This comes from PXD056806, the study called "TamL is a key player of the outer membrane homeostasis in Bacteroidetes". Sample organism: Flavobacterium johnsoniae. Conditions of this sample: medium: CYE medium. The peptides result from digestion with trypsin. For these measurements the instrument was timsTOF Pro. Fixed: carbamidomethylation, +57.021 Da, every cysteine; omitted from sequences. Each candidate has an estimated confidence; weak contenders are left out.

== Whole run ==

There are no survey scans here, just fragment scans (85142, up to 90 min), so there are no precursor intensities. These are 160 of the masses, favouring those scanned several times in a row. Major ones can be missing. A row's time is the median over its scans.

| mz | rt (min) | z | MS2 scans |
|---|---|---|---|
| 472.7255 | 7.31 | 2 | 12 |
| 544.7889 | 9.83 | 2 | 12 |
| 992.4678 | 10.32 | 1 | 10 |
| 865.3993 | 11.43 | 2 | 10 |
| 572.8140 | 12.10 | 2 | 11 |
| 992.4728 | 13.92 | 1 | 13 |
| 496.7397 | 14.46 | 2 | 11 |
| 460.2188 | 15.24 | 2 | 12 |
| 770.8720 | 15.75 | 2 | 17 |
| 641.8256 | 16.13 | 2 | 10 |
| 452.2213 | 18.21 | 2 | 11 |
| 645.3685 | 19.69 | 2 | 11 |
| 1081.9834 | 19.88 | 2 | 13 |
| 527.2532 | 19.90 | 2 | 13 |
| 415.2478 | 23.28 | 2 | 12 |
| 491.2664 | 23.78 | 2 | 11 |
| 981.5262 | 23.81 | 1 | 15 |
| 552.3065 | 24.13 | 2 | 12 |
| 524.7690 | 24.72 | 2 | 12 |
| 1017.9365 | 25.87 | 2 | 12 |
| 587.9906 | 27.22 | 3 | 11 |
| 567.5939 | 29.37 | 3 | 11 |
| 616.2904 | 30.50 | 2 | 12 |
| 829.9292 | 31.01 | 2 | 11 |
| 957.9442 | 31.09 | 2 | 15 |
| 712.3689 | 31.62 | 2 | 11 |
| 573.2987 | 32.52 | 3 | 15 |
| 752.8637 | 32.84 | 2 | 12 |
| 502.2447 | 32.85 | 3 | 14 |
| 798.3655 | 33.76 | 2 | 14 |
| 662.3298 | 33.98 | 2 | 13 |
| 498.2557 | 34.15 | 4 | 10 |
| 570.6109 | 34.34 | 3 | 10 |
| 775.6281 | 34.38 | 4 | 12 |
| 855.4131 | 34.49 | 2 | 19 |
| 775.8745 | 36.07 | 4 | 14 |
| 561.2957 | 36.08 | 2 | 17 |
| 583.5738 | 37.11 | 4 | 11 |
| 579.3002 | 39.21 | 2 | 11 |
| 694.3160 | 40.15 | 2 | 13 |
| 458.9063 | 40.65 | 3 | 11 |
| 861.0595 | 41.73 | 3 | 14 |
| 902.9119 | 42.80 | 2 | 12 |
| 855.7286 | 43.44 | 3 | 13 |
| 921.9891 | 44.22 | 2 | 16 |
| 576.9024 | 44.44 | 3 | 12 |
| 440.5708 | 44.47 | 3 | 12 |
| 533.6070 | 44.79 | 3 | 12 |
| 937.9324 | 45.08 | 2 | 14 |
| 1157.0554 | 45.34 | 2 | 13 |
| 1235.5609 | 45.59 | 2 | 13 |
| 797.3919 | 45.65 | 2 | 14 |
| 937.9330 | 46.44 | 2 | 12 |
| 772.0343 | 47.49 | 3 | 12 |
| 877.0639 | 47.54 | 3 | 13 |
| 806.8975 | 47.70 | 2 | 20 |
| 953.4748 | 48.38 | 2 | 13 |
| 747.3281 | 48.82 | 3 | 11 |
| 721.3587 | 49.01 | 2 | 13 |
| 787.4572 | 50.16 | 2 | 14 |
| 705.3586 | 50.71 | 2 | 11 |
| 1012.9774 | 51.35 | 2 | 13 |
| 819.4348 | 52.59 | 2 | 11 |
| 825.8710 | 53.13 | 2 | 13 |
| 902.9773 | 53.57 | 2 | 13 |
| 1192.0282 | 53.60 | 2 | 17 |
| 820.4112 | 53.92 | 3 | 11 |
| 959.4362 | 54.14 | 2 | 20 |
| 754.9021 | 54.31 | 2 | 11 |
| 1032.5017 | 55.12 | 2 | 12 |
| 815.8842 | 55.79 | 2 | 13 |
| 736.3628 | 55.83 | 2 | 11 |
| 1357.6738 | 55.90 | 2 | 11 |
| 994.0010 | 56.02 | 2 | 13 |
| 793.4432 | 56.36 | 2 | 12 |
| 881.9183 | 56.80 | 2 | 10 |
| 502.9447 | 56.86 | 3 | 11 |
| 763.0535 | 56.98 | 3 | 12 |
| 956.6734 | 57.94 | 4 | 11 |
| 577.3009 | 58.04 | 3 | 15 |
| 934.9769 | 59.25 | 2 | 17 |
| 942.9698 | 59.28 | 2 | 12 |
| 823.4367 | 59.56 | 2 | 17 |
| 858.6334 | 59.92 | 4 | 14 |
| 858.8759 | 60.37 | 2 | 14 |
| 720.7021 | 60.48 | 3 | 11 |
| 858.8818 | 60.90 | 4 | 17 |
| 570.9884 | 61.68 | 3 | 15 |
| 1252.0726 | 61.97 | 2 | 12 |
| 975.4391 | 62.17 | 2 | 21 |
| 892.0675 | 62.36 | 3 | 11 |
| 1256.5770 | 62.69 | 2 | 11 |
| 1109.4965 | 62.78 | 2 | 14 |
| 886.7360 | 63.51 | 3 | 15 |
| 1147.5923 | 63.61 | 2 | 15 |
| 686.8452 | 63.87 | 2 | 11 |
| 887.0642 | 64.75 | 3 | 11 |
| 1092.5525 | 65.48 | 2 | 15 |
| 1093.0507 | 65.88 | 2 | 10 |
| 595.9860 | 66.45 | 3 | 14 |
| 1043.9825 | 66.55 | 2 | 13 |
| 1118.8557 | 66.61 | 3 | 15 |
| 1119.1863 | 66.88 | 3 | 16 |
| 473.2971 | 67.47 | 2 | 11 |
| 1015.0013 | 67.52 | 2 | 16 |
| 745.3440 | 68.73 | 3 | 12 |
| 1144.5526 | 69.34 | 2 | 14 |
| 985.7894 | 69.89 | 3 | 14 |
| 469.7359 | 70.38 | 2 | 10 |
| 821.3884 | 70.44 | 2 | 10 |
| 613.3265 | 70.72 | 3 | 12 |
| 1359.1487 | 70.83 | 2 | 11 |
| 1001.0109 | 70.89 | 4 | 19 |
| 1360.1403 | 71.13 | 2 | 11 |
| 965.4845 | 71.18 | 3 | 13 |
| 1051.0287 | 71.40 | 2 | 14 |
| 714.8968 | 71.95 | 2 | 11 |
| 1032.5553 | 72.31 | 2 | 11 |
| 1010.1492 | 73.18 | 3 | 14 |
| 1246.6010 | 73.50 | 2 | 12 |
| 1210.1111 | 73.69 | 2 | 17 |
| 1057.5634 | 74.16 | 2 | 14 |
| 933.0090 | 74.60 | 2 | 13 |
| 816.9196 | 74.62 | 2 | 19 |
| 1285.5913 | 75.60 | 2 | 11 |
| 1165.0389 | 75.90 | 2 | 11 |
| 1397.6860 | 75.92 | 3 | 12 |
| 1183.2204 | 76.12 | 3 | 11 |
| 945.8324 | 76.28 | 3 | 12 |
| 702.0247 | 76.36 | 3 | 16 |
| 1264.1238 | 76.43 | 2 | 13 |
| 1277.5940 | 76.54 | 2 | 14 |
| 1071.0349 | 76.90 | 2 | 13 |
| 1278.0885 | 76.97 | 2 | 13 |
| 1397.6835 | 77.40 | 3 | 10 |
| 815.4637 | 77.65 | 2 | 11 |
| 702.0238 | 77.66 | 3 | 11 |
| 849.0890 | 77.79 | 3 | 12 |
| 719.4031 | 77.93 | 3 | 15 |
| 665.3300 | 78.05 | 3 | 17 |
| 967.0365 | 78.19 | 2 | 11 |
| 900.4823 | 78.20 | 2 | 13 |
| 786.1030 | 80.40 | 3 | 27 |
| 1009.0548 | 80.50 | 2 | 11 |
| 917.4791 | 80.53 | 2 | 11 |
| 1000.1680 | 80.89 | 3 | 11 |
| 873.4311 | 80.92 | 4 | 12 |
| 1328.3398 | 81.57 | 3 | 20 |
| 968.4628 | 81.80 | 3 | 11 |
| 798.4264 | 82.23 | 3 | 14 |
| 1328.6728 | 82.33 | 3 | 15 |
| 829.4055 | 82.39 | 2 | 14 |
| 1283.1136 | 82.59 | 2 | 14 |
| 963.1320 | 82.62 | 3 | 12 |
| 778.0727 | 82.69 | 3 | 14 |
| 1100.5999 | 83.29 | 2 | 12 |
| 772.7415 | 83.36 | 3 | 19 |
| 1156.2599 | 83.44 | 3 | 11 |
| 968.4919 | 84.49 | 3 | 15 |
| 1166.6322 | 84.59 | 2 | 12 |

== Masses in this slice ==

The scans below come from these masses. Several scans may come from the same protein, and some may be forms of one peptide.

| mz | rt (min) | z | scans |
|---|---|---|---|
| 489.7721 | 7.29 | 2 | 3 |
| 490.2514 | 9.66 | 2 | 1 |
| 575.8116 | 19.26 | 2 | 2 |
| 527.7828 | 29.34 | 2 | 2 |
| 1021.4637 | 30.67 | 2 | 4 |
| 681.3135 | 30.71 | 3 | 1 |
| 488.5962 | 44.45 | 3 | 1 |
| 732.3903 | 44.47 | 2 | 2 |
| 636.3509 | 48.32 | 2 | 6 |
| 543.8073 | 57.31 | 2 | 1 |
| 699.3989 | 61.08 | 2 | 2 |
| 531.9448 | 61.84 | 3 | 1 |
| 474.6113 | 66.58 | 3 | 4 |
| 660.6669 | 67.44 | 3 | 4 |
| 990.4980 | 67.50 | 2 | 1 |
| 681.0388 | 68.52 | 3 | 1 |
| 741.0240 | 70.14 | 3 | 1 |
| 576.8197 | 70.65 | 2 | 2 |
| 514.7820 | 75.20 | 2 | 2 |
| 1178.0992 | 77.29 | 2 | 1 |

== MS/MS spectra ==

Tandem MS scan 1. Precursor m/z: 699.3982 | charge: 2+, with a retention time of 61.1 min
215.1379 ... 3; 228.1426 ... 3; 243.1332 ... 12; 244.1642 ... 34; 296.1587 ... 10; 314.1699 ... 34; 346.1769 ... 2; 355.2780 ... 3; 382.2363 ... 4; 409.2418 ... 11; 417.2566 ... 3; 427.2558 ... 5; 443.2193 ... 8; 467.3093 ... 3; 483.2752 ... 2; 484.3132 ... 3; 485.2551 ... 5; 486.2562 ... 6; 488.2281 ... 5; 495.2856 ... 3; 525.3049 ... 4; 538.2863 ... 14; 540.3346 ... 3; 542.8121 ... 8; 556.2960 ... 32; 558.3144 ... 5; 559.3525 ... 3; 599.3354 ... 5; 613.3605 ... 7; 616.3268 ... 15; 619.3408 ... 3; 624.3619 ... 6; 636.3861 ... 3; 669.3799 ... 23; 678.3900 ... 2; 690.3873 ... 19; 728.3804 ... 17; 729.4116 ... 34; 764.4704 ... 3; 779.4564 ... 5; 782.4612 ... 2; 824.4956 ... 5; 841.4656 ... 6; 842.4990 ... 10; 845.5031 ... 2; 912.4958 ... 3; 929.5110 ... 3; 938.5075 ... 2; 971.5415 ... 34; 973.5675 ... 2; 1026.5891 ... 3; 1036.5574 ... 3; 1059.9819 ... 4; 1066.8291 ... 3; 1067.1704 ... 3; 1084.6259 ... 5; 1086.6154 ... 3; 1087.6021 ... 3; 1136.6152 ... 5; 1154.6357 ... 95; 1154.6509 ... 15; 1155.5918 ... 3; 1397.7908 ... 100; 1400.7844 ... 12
Marked peaks:
1397.7908 → parent
1154.6357 → b10
729.4116 → y6
314.1699 → b3
971.5415 → y8
244.1642 → y2
556.2960 → b5
669.3799 → b6
690.3873 → parent-H2O^2
616.3268 → y5
538.2863 → b5-H2O
243.1332 → b2
409.2418 → b4-H2O
842.4990 → y7
296.1587 → b3-H2O
542.8121 → y9^2
486.2562 → internal-LKED
427.2558 → b4
1136.6152 → b10-H2O
1084.6259 → y9
488.2281 → y4
824.4956 → y7-H2O
484.3132 → internal-EILK
215.1379 → a2
782.4612 → b7
Interpretation: ELAIEILKEDPK
Est. probability: 0.99

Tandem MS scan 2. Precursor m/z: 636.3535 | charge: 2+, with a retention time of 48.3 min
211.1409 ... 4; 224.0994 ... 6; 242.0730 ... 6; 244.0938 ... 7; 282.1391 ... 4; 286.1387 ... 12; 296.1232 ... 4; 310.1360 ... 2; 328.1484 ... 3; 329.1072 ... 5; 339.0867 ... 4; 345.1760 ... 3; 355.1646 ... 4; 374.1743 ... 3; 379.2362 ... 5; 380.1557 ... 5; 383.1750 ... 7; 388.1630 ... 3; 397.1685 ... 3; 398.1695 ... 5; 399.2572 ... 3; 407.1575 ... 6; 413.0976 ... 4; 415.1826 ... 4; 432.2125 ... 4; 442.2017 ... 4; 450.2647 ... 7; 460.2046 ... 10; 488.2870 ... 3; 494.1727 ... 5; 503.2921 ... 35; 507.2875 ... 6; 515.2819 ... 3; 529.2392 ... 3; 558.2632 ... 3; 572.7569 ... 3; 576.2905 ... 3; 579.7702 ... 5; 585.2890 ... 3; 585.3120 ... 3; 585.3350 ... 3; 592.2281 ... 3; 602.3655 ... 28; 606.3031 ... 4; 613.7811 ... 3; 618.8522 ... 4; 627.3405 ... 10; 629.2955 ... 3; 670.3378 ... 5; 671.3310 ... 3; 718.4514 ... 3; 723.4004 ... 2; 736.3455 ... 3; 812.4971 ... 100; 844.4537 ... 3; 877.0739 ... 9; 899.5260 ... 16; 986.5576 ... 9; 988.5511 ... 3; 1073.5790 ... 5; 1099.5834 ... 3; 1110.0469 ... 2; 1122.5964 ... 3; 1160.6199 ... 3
Marked peaks:
812.4971 → y7
503.2921 → y4
602.3655 → y5
899.5260 → y8
286.1387 → b3
627.3405 → parent-H2O^2
460.2046 → b5
986.5576 → y9
450.2647 → y8^2
670.3378 → b7
355.1646 → b4-H2O
585.3350 → y5-NH3
Interpretation: LGDSSPIVSQIR
Est. probability: 0.90

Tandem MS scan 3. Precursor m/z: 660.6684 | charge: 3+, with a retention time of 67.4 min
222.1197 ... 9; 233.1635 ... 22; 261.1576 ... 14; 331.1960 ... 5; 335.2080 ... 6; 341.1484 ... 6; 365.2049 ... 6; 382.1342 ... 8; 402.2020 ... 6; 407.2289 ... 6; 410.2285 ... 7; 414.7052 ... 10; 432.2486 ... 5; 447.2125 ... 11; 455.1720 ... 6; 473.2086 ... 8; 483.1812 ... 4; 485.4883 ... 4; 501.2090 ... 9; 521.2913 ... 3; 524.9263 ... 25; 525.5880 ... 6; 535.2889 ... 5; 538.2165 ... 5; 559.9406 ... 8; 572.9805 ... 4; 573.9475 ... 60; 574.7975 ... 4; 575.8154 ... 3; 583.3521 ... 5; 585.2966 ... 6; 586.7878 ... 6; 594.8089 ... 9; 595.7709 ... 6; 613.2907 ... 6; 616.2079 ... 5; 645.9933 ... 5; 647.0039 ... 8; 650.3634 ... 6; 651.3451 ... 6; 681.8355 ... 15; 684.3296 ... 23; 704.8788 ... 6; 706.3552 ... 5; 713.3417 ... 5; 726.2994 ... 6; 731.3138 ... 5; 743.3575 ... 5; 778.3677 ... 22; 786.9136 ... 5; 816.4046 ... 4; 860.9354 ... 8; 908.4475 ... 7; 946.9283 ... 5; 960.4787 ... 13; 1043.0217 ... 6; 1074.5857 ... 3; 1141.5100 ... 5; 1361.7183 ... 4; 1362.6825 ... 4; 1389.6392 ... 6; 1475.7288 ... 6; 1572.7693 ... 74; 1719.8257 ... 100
Marked peaks:
1719.8257 → y15
1572.7693 → y14
573.9475 → y15^3
524.9263 → y14^3
684.3296 → y6
778.3677 → y14-NH3^2
233.1635 → a2
261.1576 → b2
960.4787 → y8
908.4475 → b16-H2O^2
613.2907 → internal-PNSSNI
585.2966 → y10-H2O^2
1475.7288 → y13
706.3552 → b6
432.2486 → y4
331.1960 → y3
816.4046 → b14-H2O^2
Interpretation: FLFPNSSNIYLHDTPSK
Est. probability: 0.99

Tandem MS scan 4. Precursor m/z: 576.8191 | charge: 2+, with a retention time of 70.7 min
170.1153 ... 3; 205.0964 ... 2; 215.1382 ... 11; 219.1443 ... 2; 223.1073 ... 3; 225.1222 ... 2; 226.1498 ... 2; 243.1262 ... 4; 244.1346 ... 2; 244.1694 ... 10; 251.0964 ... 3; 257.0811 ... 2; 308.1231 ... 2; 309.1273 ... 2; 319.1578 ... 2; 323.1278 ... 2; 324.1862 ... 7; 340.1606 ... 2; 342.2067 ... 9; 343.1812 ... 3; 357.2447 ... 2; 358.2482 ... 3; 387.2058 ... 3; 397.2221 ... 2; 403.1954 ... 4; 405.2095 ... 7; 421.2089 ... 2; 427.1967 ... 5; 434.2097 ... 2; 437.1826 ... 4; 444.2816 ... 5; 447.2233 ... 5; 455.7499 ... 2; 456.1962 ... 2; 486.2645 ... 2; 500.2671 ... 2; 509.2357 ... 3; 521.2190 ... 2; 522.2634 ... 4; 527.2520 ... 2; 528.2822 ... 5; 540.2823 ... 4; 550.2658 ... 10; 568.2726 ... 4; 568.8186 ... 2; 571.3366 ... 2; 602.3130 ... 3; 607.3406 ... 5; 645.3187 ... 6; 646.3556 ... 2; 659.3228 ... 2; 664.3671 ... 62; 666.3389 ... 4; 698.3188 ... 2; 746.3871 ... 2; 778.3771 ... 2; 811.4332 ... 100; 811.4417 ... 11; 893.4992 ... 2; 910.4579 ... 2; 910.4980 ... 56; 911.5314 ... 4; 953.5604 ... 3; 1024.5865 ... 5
Marked peaks:
811.4332 → y7
664.3671 → y6
910.4980 → y8
215.1382 → a2
244.1694 → y2
342.2067 → b3
324.1862 → b3-H2O
444.2816 → y4
607.3406 → y5
528.2822 → b5-H2O
455.7499 → y8^2
646.3556 → y6-H2O
308.1231 → internal-GYS
421.2089 → internal-GYSL
397.2221 → y7-H2O^2
225.1222 → b2-H2O
778.3771 → b7-H2O
205.0964 → internal-FG
357.2447 → y3
Interpretation: ELVFGYSLPK
Est. probability: 0.99

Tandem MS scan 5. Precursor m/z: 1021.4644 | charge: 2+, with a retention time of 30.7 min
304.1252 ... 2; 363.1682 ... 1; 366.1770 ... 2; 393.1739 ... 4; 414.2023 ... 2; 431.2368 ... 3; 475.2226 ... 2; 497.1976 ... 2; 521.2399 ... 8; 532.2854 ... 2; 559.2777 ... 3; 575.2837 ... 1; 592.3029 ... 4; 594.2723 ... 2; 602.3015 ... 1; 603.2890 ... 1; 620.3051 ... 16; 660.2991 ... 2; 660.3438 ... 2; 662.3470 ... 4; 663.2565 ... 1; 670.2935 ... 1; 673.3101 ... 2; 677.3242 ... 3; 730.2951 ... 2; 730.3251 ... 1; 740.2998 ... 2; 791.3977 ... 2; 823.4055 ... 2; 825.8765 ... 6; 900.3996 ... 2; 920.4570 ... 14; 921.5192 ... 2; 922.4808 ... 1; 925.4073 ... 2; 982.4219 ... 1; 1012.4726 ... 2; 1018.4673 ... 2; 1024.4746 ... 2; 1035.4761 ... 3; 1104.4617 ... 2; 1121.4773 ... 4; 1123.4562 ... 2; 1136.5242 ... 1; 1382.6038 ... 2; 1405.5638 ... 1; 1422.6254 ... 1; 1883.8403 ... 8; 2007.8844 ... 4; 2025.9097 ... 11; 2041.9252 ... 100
Marked peaks:
2041.9252 → parent
620.3051 → b6
920.4570 → y7
521.2399 → b5
1883.8403 → y16
393.1739 → b4
677.3242 → b7
431.2368 → y3
1035.4761 → y8
660.2991 → b7-NH3
823.4055 → y6
1382.6038 → b13
1104.4617 → b11-H2O
414.2023 → y3-NH3
660.3438 → y5
1012.4726 → parent-H2O^2
304.1252 → b3-H2O
532.2854 → y4
1018.4673 → y8-NH3
602.3015 → b6-H2O
1422.6254 → y12
1136.5242 → y9
363.1682 → internal-YAQ
Interpretation: ASYAQVGNDTDPYQTQQR
Est. probability: 0.99

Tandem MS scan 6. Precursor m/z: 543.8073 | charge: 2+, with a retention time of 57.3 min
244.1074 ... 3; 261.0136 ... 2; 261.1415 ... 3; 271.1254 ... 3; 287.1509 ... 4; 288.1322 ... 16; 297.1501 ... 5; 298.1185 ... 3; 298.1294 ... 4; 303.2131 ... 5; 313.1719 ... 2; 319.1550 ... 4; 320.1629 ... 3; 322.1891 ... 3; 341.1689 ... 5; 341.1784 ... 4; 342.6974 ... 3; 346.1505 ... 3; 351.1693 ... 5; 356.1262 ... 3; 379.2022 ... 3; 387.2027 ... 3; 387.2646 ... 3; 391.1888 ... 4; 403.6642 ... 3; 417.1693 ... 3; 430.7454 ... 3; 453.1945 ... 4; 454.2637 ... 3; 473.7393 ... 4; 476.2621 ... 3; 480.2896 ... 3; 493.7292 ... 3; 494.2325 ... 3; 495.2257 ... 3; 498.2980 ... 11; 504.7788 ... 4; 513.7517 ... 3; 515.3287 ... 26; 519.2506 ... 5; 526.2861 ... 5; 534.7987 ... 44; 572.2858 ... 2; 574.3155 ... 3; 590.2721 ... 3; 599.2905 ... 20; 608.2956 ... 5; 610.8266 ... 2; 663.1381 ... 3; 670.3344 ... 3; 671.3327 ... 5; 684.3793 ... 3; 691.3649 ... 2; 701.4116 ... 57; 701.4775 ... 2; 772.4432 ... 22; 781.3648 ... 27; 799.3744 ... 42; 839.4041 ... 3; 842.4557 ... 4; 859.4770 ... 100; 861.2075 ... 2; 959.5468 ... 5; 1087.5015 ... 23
Marked peaks:
859.4770 → y7
701.4116 → y5
534.7987 → parent-H2O^2
515.3287 → y4
772.4432 → y6
498.2980 → y4-NH3
297.1501 → b3-H2O
842.4557 → y7-NH3
342.6974 → y5-NH3^2
387.2646 → y3
684.3793 → y5-NH3
572.2858 → b5
Interpretation: QVSAWQLVR
Est. probability: 0.99

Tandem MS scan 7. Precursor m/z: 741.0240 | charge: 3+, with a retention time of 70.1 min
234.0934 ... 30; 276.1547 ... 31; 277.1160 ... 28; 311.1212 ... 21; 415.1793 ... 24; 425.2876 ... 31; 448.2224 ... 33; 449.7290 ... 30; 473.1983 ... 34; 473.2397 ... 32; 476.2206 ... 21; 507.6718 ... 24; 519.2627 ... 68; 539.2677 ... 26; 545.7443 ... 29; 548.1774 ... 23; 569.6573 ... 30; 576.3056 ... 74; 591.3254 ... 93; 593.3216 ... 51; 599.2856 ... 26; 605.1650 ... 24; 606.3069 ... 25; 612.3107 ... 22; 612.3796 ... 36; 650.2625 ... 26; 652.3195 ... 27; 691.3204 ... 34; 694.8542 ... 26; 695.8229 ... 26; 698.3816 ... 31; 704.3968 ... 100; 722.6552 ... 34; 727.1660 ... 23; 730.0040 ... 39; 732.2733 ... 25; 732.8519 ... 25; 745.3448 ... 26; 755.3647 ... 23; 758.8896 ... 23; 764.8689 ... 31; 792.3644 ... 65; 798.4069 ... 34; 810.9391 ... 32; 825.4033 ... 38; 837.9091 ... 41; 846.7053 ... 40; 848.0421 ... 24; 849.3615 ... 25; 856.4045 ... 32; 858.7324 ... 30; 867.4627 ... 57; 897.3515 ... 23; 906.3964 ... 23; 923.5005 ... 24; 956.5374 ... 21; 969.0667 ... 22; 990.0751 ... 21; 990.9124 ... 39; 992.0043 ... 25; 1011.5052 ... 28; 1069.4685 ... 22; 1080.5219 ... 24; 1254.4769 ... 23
Marked peaks:
704.3968 → y6
591.3254 → y5
519.2627 → b9^2
867.4627 → y7
276.1547 → y2
Interpretation: SKLFEETTTDSDYLMAIEK
Est. probability: 0.90

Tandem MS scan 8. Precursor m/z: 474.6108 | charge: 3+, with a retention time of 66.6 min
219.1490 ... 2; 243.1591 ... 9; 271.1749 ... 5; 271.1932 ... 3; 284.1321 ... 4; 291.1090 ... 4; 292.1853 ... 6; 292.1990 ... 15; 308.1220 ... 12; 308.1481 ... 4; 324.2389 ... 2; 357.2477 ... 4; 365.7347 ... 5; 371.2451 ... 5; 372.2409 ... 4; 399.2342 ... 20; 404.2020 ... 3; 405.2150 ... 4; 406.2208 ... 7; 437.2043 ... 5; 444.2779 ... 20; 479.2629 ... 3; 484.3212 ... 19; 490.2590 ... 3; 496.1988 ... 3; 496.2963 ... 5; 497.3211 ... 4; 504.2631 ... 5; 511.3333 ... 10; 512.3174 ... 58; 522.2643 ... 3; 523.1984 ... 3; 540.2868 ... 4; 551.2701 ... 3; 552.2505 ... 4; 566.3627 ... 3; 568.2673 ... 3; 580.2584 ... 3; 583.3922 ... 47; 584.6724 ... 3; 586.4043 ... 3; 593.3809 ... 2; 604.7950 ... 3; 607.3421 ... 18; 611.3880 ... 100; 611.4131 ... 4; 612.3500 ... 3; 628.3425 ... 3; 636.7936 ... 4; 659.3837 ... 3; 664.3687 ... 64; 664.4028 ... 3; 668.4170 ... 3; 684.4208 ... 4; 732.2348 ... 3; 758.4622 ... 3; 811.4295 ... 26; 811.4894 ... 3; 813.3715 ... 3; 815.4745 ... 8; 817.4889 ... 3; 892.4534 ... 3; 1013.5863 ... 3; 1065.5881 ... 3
Compared with scan 4, this peptide measures about 269.19 Da heavier. Shared peaks include that scan's y3, y4, y5, y6 and y7. Moved by the same mass: that scan's b3 to 611.3880 (b5 here).
Marked peaks:
611.3880 → b5
664.3687 → y6
512.3174 → b4
583.3922 → a5
811.4295 → y7
399.2342 → b3
444.2779 → y4
484.3212 → a4
607.3421 → y5
308.1220 → internal-GYS
815.4745 → b7
406.2208 → y7^2
371.2451 → a3
357.2477 → y3
1065.5881 → b9
758.4622 → b6
593.3809 → b5-H2O
Interpretation: LRELVFGYSLPK
Est. probability: 0.99

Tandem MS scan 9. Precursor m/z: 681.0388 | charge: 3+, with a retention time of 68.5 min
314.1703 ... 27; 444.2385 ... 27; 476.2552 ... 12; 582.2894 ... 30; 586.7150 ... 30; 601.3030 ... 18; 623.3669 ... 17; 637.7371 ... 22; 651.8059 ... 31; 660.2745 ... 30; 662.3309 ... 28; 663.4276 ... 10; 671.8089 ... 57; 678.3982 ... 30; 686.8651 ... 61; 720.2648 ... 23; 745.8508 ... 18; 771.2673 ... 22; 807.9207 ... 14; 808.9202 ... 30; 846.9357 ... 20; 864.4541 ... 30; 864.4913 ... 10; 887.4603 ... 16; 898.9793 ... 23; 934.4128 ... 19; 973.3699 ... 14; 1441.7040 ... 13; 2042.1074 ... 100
Against scan 1, the neutral mass is about 643.31 Da heavier. Recurring here: that scan's b3. Shifted by that mass, divided by the ion's charge: scan 1's y2 to 887.4603 (y7 here), y9^2 to 864.4541 (y14^2 here).
Marked peaks:
686.8651 → y11^2
864.4541 → y14^2
662.3309 → y5
444.2385 → y7^2
314.1703 → b3
887.4603 → y7
807.9207 → y13^2
476.2552 → y4
Interpretation: ELAIEILKEDPKWTEAR
Est. probability: 0.90

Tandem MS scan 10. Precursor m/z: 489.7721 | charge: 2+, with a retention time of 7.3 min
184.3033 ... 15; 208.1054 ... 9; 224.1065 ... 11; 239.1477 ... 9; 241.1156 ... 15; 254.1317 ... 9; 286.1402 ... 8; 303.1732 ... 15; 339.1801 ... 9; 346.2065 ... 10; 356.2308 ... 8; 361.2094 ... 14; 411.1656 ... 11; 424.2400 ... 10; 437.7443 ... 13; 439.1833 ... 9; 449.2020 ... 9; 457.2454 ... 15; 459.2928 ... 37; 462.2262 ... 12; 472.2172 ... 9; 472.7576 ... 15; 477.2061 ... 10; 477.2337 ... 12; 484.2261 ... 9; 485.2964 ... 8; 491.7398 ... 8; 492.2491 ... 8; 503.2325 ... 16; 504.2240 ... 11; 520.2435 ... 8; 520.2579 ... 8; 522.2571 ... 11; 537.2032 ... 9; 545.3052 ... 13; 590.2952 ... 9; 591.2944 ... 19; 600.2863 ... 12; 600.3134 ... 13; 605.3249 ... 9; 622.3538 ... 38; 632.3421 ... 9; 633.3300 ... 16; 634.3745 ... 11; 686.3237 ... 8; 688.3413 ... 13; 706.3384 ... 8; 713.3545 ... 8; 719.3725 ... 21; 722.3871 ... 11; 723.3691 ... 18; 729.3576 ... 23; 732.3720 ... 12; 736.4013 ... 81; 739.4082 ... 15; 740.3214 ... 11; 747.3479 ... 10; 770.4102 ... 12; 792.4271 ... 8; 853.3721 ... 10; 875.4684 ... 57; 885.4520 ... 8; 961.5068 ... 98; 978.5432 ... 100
Marked peaks:
736.4013 → y6
622.3538 → y5
459.2928 → y4
719.3725 → y6-NH3
503.2325 → b4-NH3
633.3300 → b5
303.1732 → y5-NH3^2
346.2065 → y3
424.2400 → y7-NH3^2
339.1801 → b3-H2O
605.3249 → y5-NH3
520.2579 → b4
Interpretation: NKNYLAQK
Est. probability: 0.98

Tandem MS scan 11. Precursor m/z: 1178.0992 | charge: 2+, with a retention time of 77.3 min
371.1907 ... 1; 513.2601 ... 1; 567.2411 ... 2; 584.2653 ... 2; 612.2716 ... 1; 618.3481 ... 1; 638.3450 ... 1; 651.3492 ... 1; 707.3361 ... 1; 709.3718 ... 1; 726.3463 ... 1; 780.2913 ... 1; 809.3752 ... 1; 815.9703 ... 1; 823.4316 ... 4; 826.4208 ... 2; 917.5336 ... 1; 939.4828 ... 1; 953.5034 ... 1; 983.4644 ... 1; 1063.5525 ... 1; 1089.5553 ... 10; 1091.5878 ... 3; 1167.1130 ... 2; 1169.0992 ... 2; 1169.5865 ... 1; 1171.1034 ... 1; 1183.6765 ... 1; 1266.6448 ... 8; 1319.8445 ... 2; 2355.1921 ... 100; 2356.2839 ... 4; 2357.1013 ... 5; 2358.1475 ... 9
Marked peaks:
2355.1921 → parent
1089.5553 → y10
1266.6448 → b13
823.4316 → b8
1169.0992 → parent-H2O^2
1169.5865 → parent-NH3^2
1063.5525 → y21-NH3^2
707.3361 → y6
709.3718 → y14^2
Interpretation: DPNGNIIVN[Deamidated]SAGIPLATNGFDVR
Est. probability: 0.30
Alternatives: DPN[Deamidated]GNIIVNSAGIPLATNGFDVR, 0.10; anything else, 0.60

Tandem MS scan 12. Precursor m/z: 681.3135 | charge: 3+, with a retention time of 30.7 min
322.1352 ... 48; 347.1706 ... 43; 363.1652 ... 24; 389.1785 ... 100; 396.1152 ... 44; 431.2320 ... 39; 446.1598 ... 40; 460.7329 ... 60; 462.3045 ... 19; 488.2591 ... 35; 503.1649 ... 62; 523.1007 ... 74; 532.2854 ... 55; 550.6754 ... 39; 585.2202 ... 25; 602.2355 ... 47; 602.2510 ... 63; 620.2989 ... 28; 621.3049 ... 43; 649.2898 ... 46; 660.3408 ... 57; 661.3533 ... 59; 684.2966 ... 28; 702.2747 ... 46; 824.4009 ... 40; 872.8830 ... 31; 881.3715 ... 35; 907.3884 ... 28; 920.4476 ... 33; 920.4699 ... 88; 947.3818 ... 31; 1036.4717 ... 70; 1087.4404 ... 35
The same neutral mass as scan 5, at another charge and at about the same time. The peaks in common include scan 5's b6, y3, y4, y5 and y7.
Marked peaks:
389.1785 → internal-PYQ
460.7329 → y7^2
660.3408 → y5
532.2854 → y4
322.1352 → b3
431.2320 → y3
920.4476 → y7
620.2989 → b6
363.1652 → internal-YAQ
Interpretation: ASYAQVGNDTDPYQTQQR
Est. probability: 0.90

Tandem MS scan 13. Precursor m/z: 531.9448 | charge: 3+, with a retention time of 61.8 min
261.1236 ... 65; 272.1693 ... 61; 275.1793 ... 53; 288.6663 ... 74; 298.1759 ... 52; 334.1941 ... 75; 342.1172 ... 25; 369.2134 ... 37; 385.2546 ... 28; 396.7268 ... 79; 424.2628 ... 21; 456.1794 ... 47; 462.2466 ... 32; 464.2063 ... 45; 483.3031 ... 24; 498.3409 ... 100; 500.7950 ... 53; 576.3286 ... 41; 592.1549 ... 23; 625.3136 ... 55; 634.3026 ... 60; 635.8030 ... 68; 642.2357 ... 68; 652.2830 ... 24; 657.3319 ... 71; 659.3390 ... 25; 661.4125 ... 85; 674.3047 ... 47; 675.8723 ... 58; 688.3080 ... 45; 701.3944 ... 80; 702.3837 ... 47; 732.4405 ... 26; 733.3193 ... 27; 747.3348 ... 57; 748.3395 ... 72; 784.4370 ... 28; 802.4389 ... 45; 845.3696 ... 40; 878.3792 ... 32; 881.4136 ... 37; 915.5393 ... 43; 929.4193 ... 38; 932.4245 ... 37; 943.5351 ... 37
Marked peaks:
498.3409 → y4
661.4125 → y5
272.1693 → y2
674.3047 → b7
802.4389 → y7-NH3
385.2546 → y3
732.4405 → y6
Interpretation: TGEESIGTSAYLLPR
Est. probability: 0.90

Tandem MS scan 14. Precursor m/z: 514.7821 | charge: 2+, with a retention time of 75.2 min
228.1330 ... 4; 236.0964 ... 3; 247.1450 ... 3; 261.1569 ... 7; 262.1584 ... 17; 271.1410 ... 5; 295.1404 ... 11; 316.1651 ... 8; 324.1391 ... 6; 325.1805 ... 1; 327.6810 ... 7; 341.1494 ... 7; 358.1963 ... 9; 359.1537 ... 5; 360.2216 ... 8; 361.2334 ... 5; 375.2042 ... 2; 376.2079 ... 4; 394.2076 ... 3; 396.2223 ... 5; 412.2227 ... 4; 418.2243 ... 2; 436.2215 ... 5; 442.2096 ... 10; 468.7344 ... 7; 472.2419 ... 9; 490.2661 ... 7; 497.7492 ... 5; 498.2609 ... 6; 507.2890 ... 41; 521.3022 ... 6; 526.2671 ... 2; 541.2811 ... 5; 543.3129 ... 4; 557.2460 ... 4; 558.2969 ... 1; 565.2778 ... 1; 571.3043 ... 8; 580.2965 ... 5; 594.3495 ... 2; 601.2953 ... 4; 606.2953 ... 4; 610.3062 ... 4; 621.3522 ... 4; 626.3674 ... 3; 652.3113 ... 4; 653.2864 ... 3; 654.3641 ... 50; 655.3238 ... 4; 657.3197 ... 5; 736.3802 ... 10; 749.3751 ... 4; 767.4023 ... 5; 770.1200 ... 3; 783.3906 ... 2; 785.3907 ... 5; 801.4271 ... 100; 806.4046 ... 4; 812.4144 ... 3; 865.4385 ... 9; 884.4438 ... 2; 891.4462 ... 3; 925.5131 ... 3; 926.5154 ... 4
Marked peaks:
801.4271 → y6
654.3641 → y5
507.2890 → y4
295.1404 → internal-FF
442.2096 → internal-FFF
865.4385 → b7-NH3
360.2216 → y3
327.6810 → y5^2
261.1569 → y2
490.2661 → y4-NH3
541.2811 → internal-FFFV
228.1330 → b2
652.3113 → b5-NH3
394.2076 → internal-FFV
247.1450 → internal-FV
375.2042 → b3
Interpretation: NLFFFVNK
Est. probability: 0.99

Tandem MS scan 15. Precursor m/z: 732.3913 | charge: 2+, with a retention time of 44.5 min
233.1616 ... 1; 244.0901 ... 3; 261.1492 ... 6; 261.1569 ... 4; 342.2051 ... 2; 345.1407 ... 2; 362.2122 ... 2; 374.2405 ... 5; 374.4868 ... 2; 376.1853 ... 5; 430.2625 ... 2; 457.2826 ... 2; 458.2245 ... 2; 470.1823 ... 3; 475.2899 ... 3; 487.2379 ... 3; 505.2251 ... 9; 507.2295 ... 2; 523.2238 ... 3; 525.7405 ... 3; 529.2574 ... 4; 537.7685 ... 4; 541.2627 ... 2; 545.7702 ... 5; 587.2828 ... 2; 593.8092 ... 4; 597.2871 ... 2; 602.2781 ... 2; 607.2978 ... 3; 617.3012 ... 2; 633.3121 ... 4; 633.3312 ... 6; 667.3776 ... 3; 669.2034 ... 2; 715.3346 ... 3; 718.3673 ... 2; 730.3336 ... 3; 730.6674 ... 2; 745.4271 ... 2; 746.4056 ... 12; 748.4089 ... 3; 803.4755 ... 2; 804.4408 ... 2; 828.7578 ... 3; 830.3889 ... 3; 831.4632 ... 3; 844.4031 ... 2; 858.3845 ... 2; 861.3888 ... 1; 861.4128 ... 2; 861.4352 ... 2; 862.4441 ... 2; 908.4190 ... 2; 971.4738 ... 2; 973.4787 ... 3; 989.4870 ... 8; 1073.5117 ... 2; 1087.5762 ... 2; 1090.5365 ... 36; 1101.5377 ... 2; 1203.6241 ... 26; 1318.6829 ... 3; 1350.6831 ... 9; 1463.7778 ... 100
Marked peaks:
1463.7778 → parent
1090.5365 → y9
1203.6241 → b10
746.4056 → y6
1350.6831 → y11
505.2251 → y4
989.4870 → y8
374.2405 → b3
376.1853 → y3
545.7702 → y9^2
261.1569 → b2
593.8092 → b10-NH3^2
633.3121 → y5
475.2899 → b4
244.0901 → internal-QD
831.4632 → b7
1073.5117 → y9-NH3
345.1407 → internal-TQD
457.2826 → b4-H2O
718.3673 → b6
458.2245 → internal-ITQD
971.4738 → y8-H2O
844.4031 → y7-NH3
861.4352 → y7
862.4441 → y7 iso1
233.1616 → a2
Interpretation: LFITQDIKEDNK
Est. probability: 0.99

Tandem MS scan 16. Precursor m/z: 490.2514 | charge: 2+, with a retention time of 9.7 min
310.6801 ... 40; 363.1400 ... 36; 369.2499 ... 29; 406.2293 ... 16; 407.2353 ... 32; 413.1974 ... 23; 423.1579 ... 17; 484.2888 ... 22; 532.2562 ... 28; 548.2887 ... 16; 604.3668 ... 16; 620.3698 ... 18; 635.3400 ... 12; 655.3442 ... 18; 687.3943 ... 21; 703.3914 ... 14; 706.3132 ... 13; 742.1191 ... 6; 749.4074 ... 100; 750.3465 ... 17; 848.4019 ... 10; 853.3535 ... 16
Marked peaks:
749.4074 → y7
310.6801 → y6^2
620.3698 → y6
406.2293 → y4
Interpretation: TEETISTAK
Est. probability: 0.90

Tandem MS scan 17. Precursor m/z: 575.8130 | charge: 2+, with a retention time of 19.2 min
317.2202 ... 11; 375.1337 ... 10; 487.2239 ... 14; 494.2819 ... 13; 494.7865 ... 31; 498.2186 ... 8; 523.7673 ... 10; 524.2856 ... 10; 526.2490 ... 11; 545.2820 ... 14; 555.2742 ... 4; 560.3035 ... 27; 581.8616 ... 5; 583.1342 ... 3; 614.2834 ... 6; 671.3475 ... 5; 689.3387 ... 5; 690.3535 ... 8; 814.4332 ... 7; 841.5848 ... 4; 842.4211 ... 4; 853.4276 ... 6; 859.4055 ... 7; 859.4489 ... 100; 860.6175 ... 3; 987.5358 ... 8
Marked peaks:
859.4489 → y8
560.3035 → y5
494.2819 → y9^2
317.2202 → y3
987.5358 → y9
671.3475 → y6-H2O
689.3387 → y6
842.4211 → y8-NH3
Interpretation: YKGLENEGLK
Est. probability: 0.90

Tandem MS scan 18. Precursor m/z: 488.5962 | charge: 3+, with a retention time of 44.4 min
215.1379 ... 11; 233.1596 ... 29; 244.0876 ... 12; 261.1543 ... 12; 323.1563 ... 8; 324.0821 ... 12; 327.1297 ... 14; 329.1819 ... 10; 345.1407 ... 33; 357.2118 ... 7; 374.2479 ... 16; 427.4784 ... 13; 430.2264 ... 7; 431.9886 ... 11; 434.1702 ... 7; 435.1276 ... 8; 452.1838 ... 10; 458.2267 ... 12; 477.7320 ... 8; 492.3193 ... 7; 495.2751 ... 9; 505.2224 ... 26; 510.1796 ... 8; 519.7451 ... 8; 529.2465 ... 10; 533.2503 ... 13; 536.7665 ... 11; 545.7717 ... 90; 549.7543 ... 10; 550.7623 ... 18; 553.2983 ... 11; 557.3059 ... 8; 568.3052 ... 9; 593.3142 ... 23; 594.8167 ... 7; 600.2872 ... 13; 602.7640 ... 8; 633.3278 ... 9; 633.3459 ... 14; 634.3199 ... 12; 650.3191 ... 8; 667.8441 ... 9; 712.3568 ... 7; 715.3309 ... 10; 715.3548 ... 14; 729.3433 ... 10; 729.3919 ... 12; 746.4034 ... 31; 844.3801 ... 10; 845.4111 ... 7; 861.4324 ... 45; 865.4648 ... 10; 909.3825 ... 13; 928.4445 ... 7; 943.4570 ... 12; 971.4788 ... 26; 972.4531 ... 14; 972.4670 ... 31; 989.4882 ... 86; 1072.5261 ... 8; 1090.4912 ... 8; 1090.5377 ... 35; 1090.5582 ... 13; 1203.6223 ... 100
The same neutral mass as scan 15, at another charge and at about the same time. The peaks in common include scan 15's b3, b10, y4, y6, y7, y8, y9 and y9^2.
Marked peaks:
1203.6223 → b10
545.7717 → y9^2
989.4882 → y8
861.4324 → y7
1090.5377 → y9
345.1407 → internal-TQD
972.4670 → y8-NH3
746.4034 → y6
505.2224 → y4
971.4788 → y8-H2O
593.3142 → b10-H2O^2
374.2479 → b3
327.1297 → internal-TQD-H2O
261.1543 → y2
458.2267 → internal-ITQD
215.1379 → internal-IT
536.7665 → y9-H2O^2
633.3278 → y5
1072.5261 → y9-H2O
357.2118 → internal-DIK
Interpretation: LFITQDIKEDNK
Est. probability: 0.99

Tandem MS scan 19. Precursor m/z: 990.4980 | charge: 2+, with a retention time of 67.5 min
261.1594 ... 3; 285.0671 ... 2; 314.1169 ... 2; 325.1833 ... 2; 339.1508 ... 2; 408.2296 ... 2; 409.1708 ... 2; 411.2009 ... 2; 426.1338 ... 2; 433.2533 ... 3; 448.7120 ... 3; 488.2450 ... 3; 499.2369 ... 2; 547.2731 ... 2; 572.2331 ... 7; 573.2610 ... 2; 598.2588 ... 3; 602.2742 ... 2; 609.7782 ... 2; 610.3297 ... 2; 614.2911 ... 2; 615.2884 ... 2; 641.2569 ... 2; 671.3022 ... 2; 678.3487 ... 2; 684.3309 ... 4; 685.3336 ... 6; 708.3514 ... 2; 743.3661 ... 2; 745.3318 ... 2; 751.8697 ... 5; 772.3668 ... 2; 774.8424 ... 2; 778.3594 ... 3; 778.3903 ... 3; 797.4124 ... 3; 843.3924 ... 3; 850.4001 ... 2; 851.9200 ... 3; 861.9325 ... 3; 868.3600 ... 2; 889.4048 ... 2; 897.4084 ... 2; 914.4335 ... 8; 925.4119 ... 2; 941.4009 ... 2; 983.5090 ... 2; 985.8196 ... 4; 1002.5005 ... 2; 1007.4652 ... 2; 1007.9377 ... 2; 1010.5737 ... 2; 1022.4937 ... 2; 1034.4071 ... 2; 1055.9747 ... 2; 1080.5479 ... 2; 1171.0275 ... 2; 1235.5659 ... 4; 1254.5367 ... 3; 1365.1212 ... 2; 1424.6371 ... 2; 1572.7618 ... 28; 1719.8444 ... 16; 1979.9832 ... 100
The same neutral mass as scan 3, in a different charge state and at about the same time. Recurring here: scan 3's b2, y6, y14 and y15.
Marked peaks:
1979.9832 → parent
1572.7618 → y14
1719.8444 → y15
684.3309 → y6
797.4124 → y7
261.1594 → b2
708.3514 → b12-H2O^2
408.2296 → b3
547.2731 → y5
1002.5005 → b9-H2O
Interpretation: FLFPNSSNIYLHDTPSK
Est. probability: 0.90
Probable second peptide in the scan: GNASVNAYYQADNTPVAGYTAATVYM[Oxidation]DK [z=3] - b7 614.2911, y5 671.3022, y7 843.3924, y8 914.4335, y11 1235.5659, b12 1254.5367

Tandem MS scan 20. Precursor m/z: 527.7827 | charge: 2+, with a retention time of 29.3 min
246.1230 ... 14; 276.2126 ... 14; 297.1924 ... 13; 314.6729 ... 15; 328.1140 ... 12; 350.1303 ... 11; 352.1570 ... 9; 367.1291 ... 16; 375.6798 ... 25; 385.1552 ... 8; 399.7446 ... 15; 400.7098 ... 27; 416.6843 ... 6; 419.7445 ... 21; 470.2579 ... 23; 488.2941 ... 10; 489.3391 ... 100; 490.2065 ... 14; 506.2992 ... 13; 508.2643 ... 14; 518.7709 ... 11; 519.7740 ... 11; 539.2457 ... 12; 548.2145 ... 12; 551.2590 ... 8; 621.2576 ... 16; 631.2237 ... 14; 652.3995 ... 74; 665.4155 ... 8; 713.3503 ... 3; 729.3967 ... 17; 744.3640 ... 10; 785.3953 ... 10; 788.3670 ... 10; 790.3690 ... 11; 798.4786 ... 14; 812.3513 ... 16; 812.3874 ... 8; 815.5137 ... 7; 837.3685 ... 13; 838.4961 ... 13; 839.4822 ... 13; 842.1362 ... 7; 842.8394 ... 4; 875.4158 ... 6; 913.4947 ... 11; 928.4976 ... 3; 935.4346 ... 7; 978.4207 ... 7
Marked peaks:
489.3391 → y4
652.3995 → y5
419.7445 → y6^2
506.2992 → internal-YTIK
838.4961 → y6
548.2145 → b4-H2O
518.7709 → parent-H2O^2
385.1552 → b3-H2O
Interpretation: ESWYTIKK
Est. probability: 0.90

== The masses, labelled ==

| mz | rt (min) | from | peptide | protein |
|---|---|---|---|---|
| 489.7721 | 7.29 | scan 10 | NKNYLAQK | Murein L,D-transpeptidase YcbB/YkuD (A0A1M5JI62) |
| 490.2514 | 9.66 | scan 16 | TEETISTAK | MscS Mechanosensitive ion channel (A5FI89) |
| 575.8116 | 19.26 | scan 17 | YKGLENEGLK | Murein L,D-transpeptidase YcbB/YkuD (A0A1M5JI62) |
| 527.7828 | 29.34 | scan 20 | ESWYTIKK | Murein L,D-transpeptidase YcbB/YkuD (A0A1M5JI62) |
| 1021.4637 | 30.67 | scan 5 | ASYAQVGNDTDPYQTQQR | SusC-like TonB-dependent receptor (A5FI95) |
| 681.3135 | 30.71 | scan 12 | ASYAQVGNDTDPYQTQQR | SusC-like TonB-dependent receptor (A5FI95) |
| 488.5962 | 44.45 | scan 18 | LFITQDIKEDNK | Murein L,D-transpeptidase YcbB/YkuD (A0A1M5JI62) |
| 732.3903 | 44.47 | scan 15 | LFITQDIKEDNK | Murein L,D-transpeptidase YcbB/YkuD (A0A1M5JI62) |
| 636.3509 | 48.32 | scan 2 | LGDSSPIVSQIR | Murein L,D-transpeptidase YcbB/YkuD (A0A1M5JI62) |
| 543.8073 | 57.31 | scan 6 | QVSAWQLVR | SusC-like TonB-dependent receptor (A5FI95) |
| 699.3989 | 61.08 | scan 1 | ELAIEILKEDPK | Murein L,D-transpeptidase YcbB/YkuD (A0A1M5JI62) |
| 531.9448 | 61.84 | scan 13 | TGEESIGTSAYLLPR | SusC-like TonB-dependent receptor (A5FI95) |
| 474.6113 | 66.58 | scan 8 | LRELVFGYSLPK | SusC-like TonB-dependent receptor (A5FI95) |
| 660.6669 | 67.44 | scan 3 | FLFPNSSNIYLHDTPSK | Murein L,D-transpeptidase YcbB/YkuD (A0A1M5JI62) |
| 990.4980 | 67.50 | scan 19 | FLFPNSSNIYLHDTPSK | Murein L,D-transpeptidase YcbB/YkuD (A0A1M5JI62) |
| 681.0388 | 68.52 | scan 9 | ELAIEILKEDPKWTEAR | Murein L,D-transpeptidase YcbB/YkuD (A0A1M5JI62) |
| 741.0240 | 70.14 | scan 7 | SKLFEETTTDSDYLMAIEK | MscS Mechanosensitive ion channel (A5FI89) |
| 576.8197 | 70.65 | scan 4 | ELVFGYSLPK | SusC-like TonB-dependent receptor (A5FI95) |
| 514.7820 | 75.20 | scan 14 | NLFFFVNK | SusC-like TonB-dependent receptor (A5FI95) |
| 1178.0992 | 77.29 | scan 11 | DPNGNIIVN[Deamidated]SAGIPLATNGFDVR (only a guess) | SusC-like TonB-dependent receptor (A5FI95), if the peptide is right |

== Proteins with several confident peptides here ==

- Scans 1, 2, 3, 9, 10, 15, 17, 18, 19 and 20: 8 peptides of Murein L,D-transpeptidase YcbB/YkuD (SAMN05444388_102545, A0A1M5JI62). These scans cover residues 94-103, 224-235, 238-249, 382-389, 413-429, 451-467 and 477-484 of its 523 residues.
- Scans 4, 5, 6, 8, 12, 13 and 14: 6 peptides of SusC-like TonB-dependent receptor (Fjoh_2043, A5FI95). These scans cover residues 302-310, 408-422, 655-672, 954-965 and 984-991 of its 1028 residues. Scan 11 may belong here too.
- Scans 7 and 16: 2 peptides of MscS Mechanosensitive ion channel (Fjoh_2049, A5FI89). These scans cover residues 38-56 and 759-767 of its 783 residues.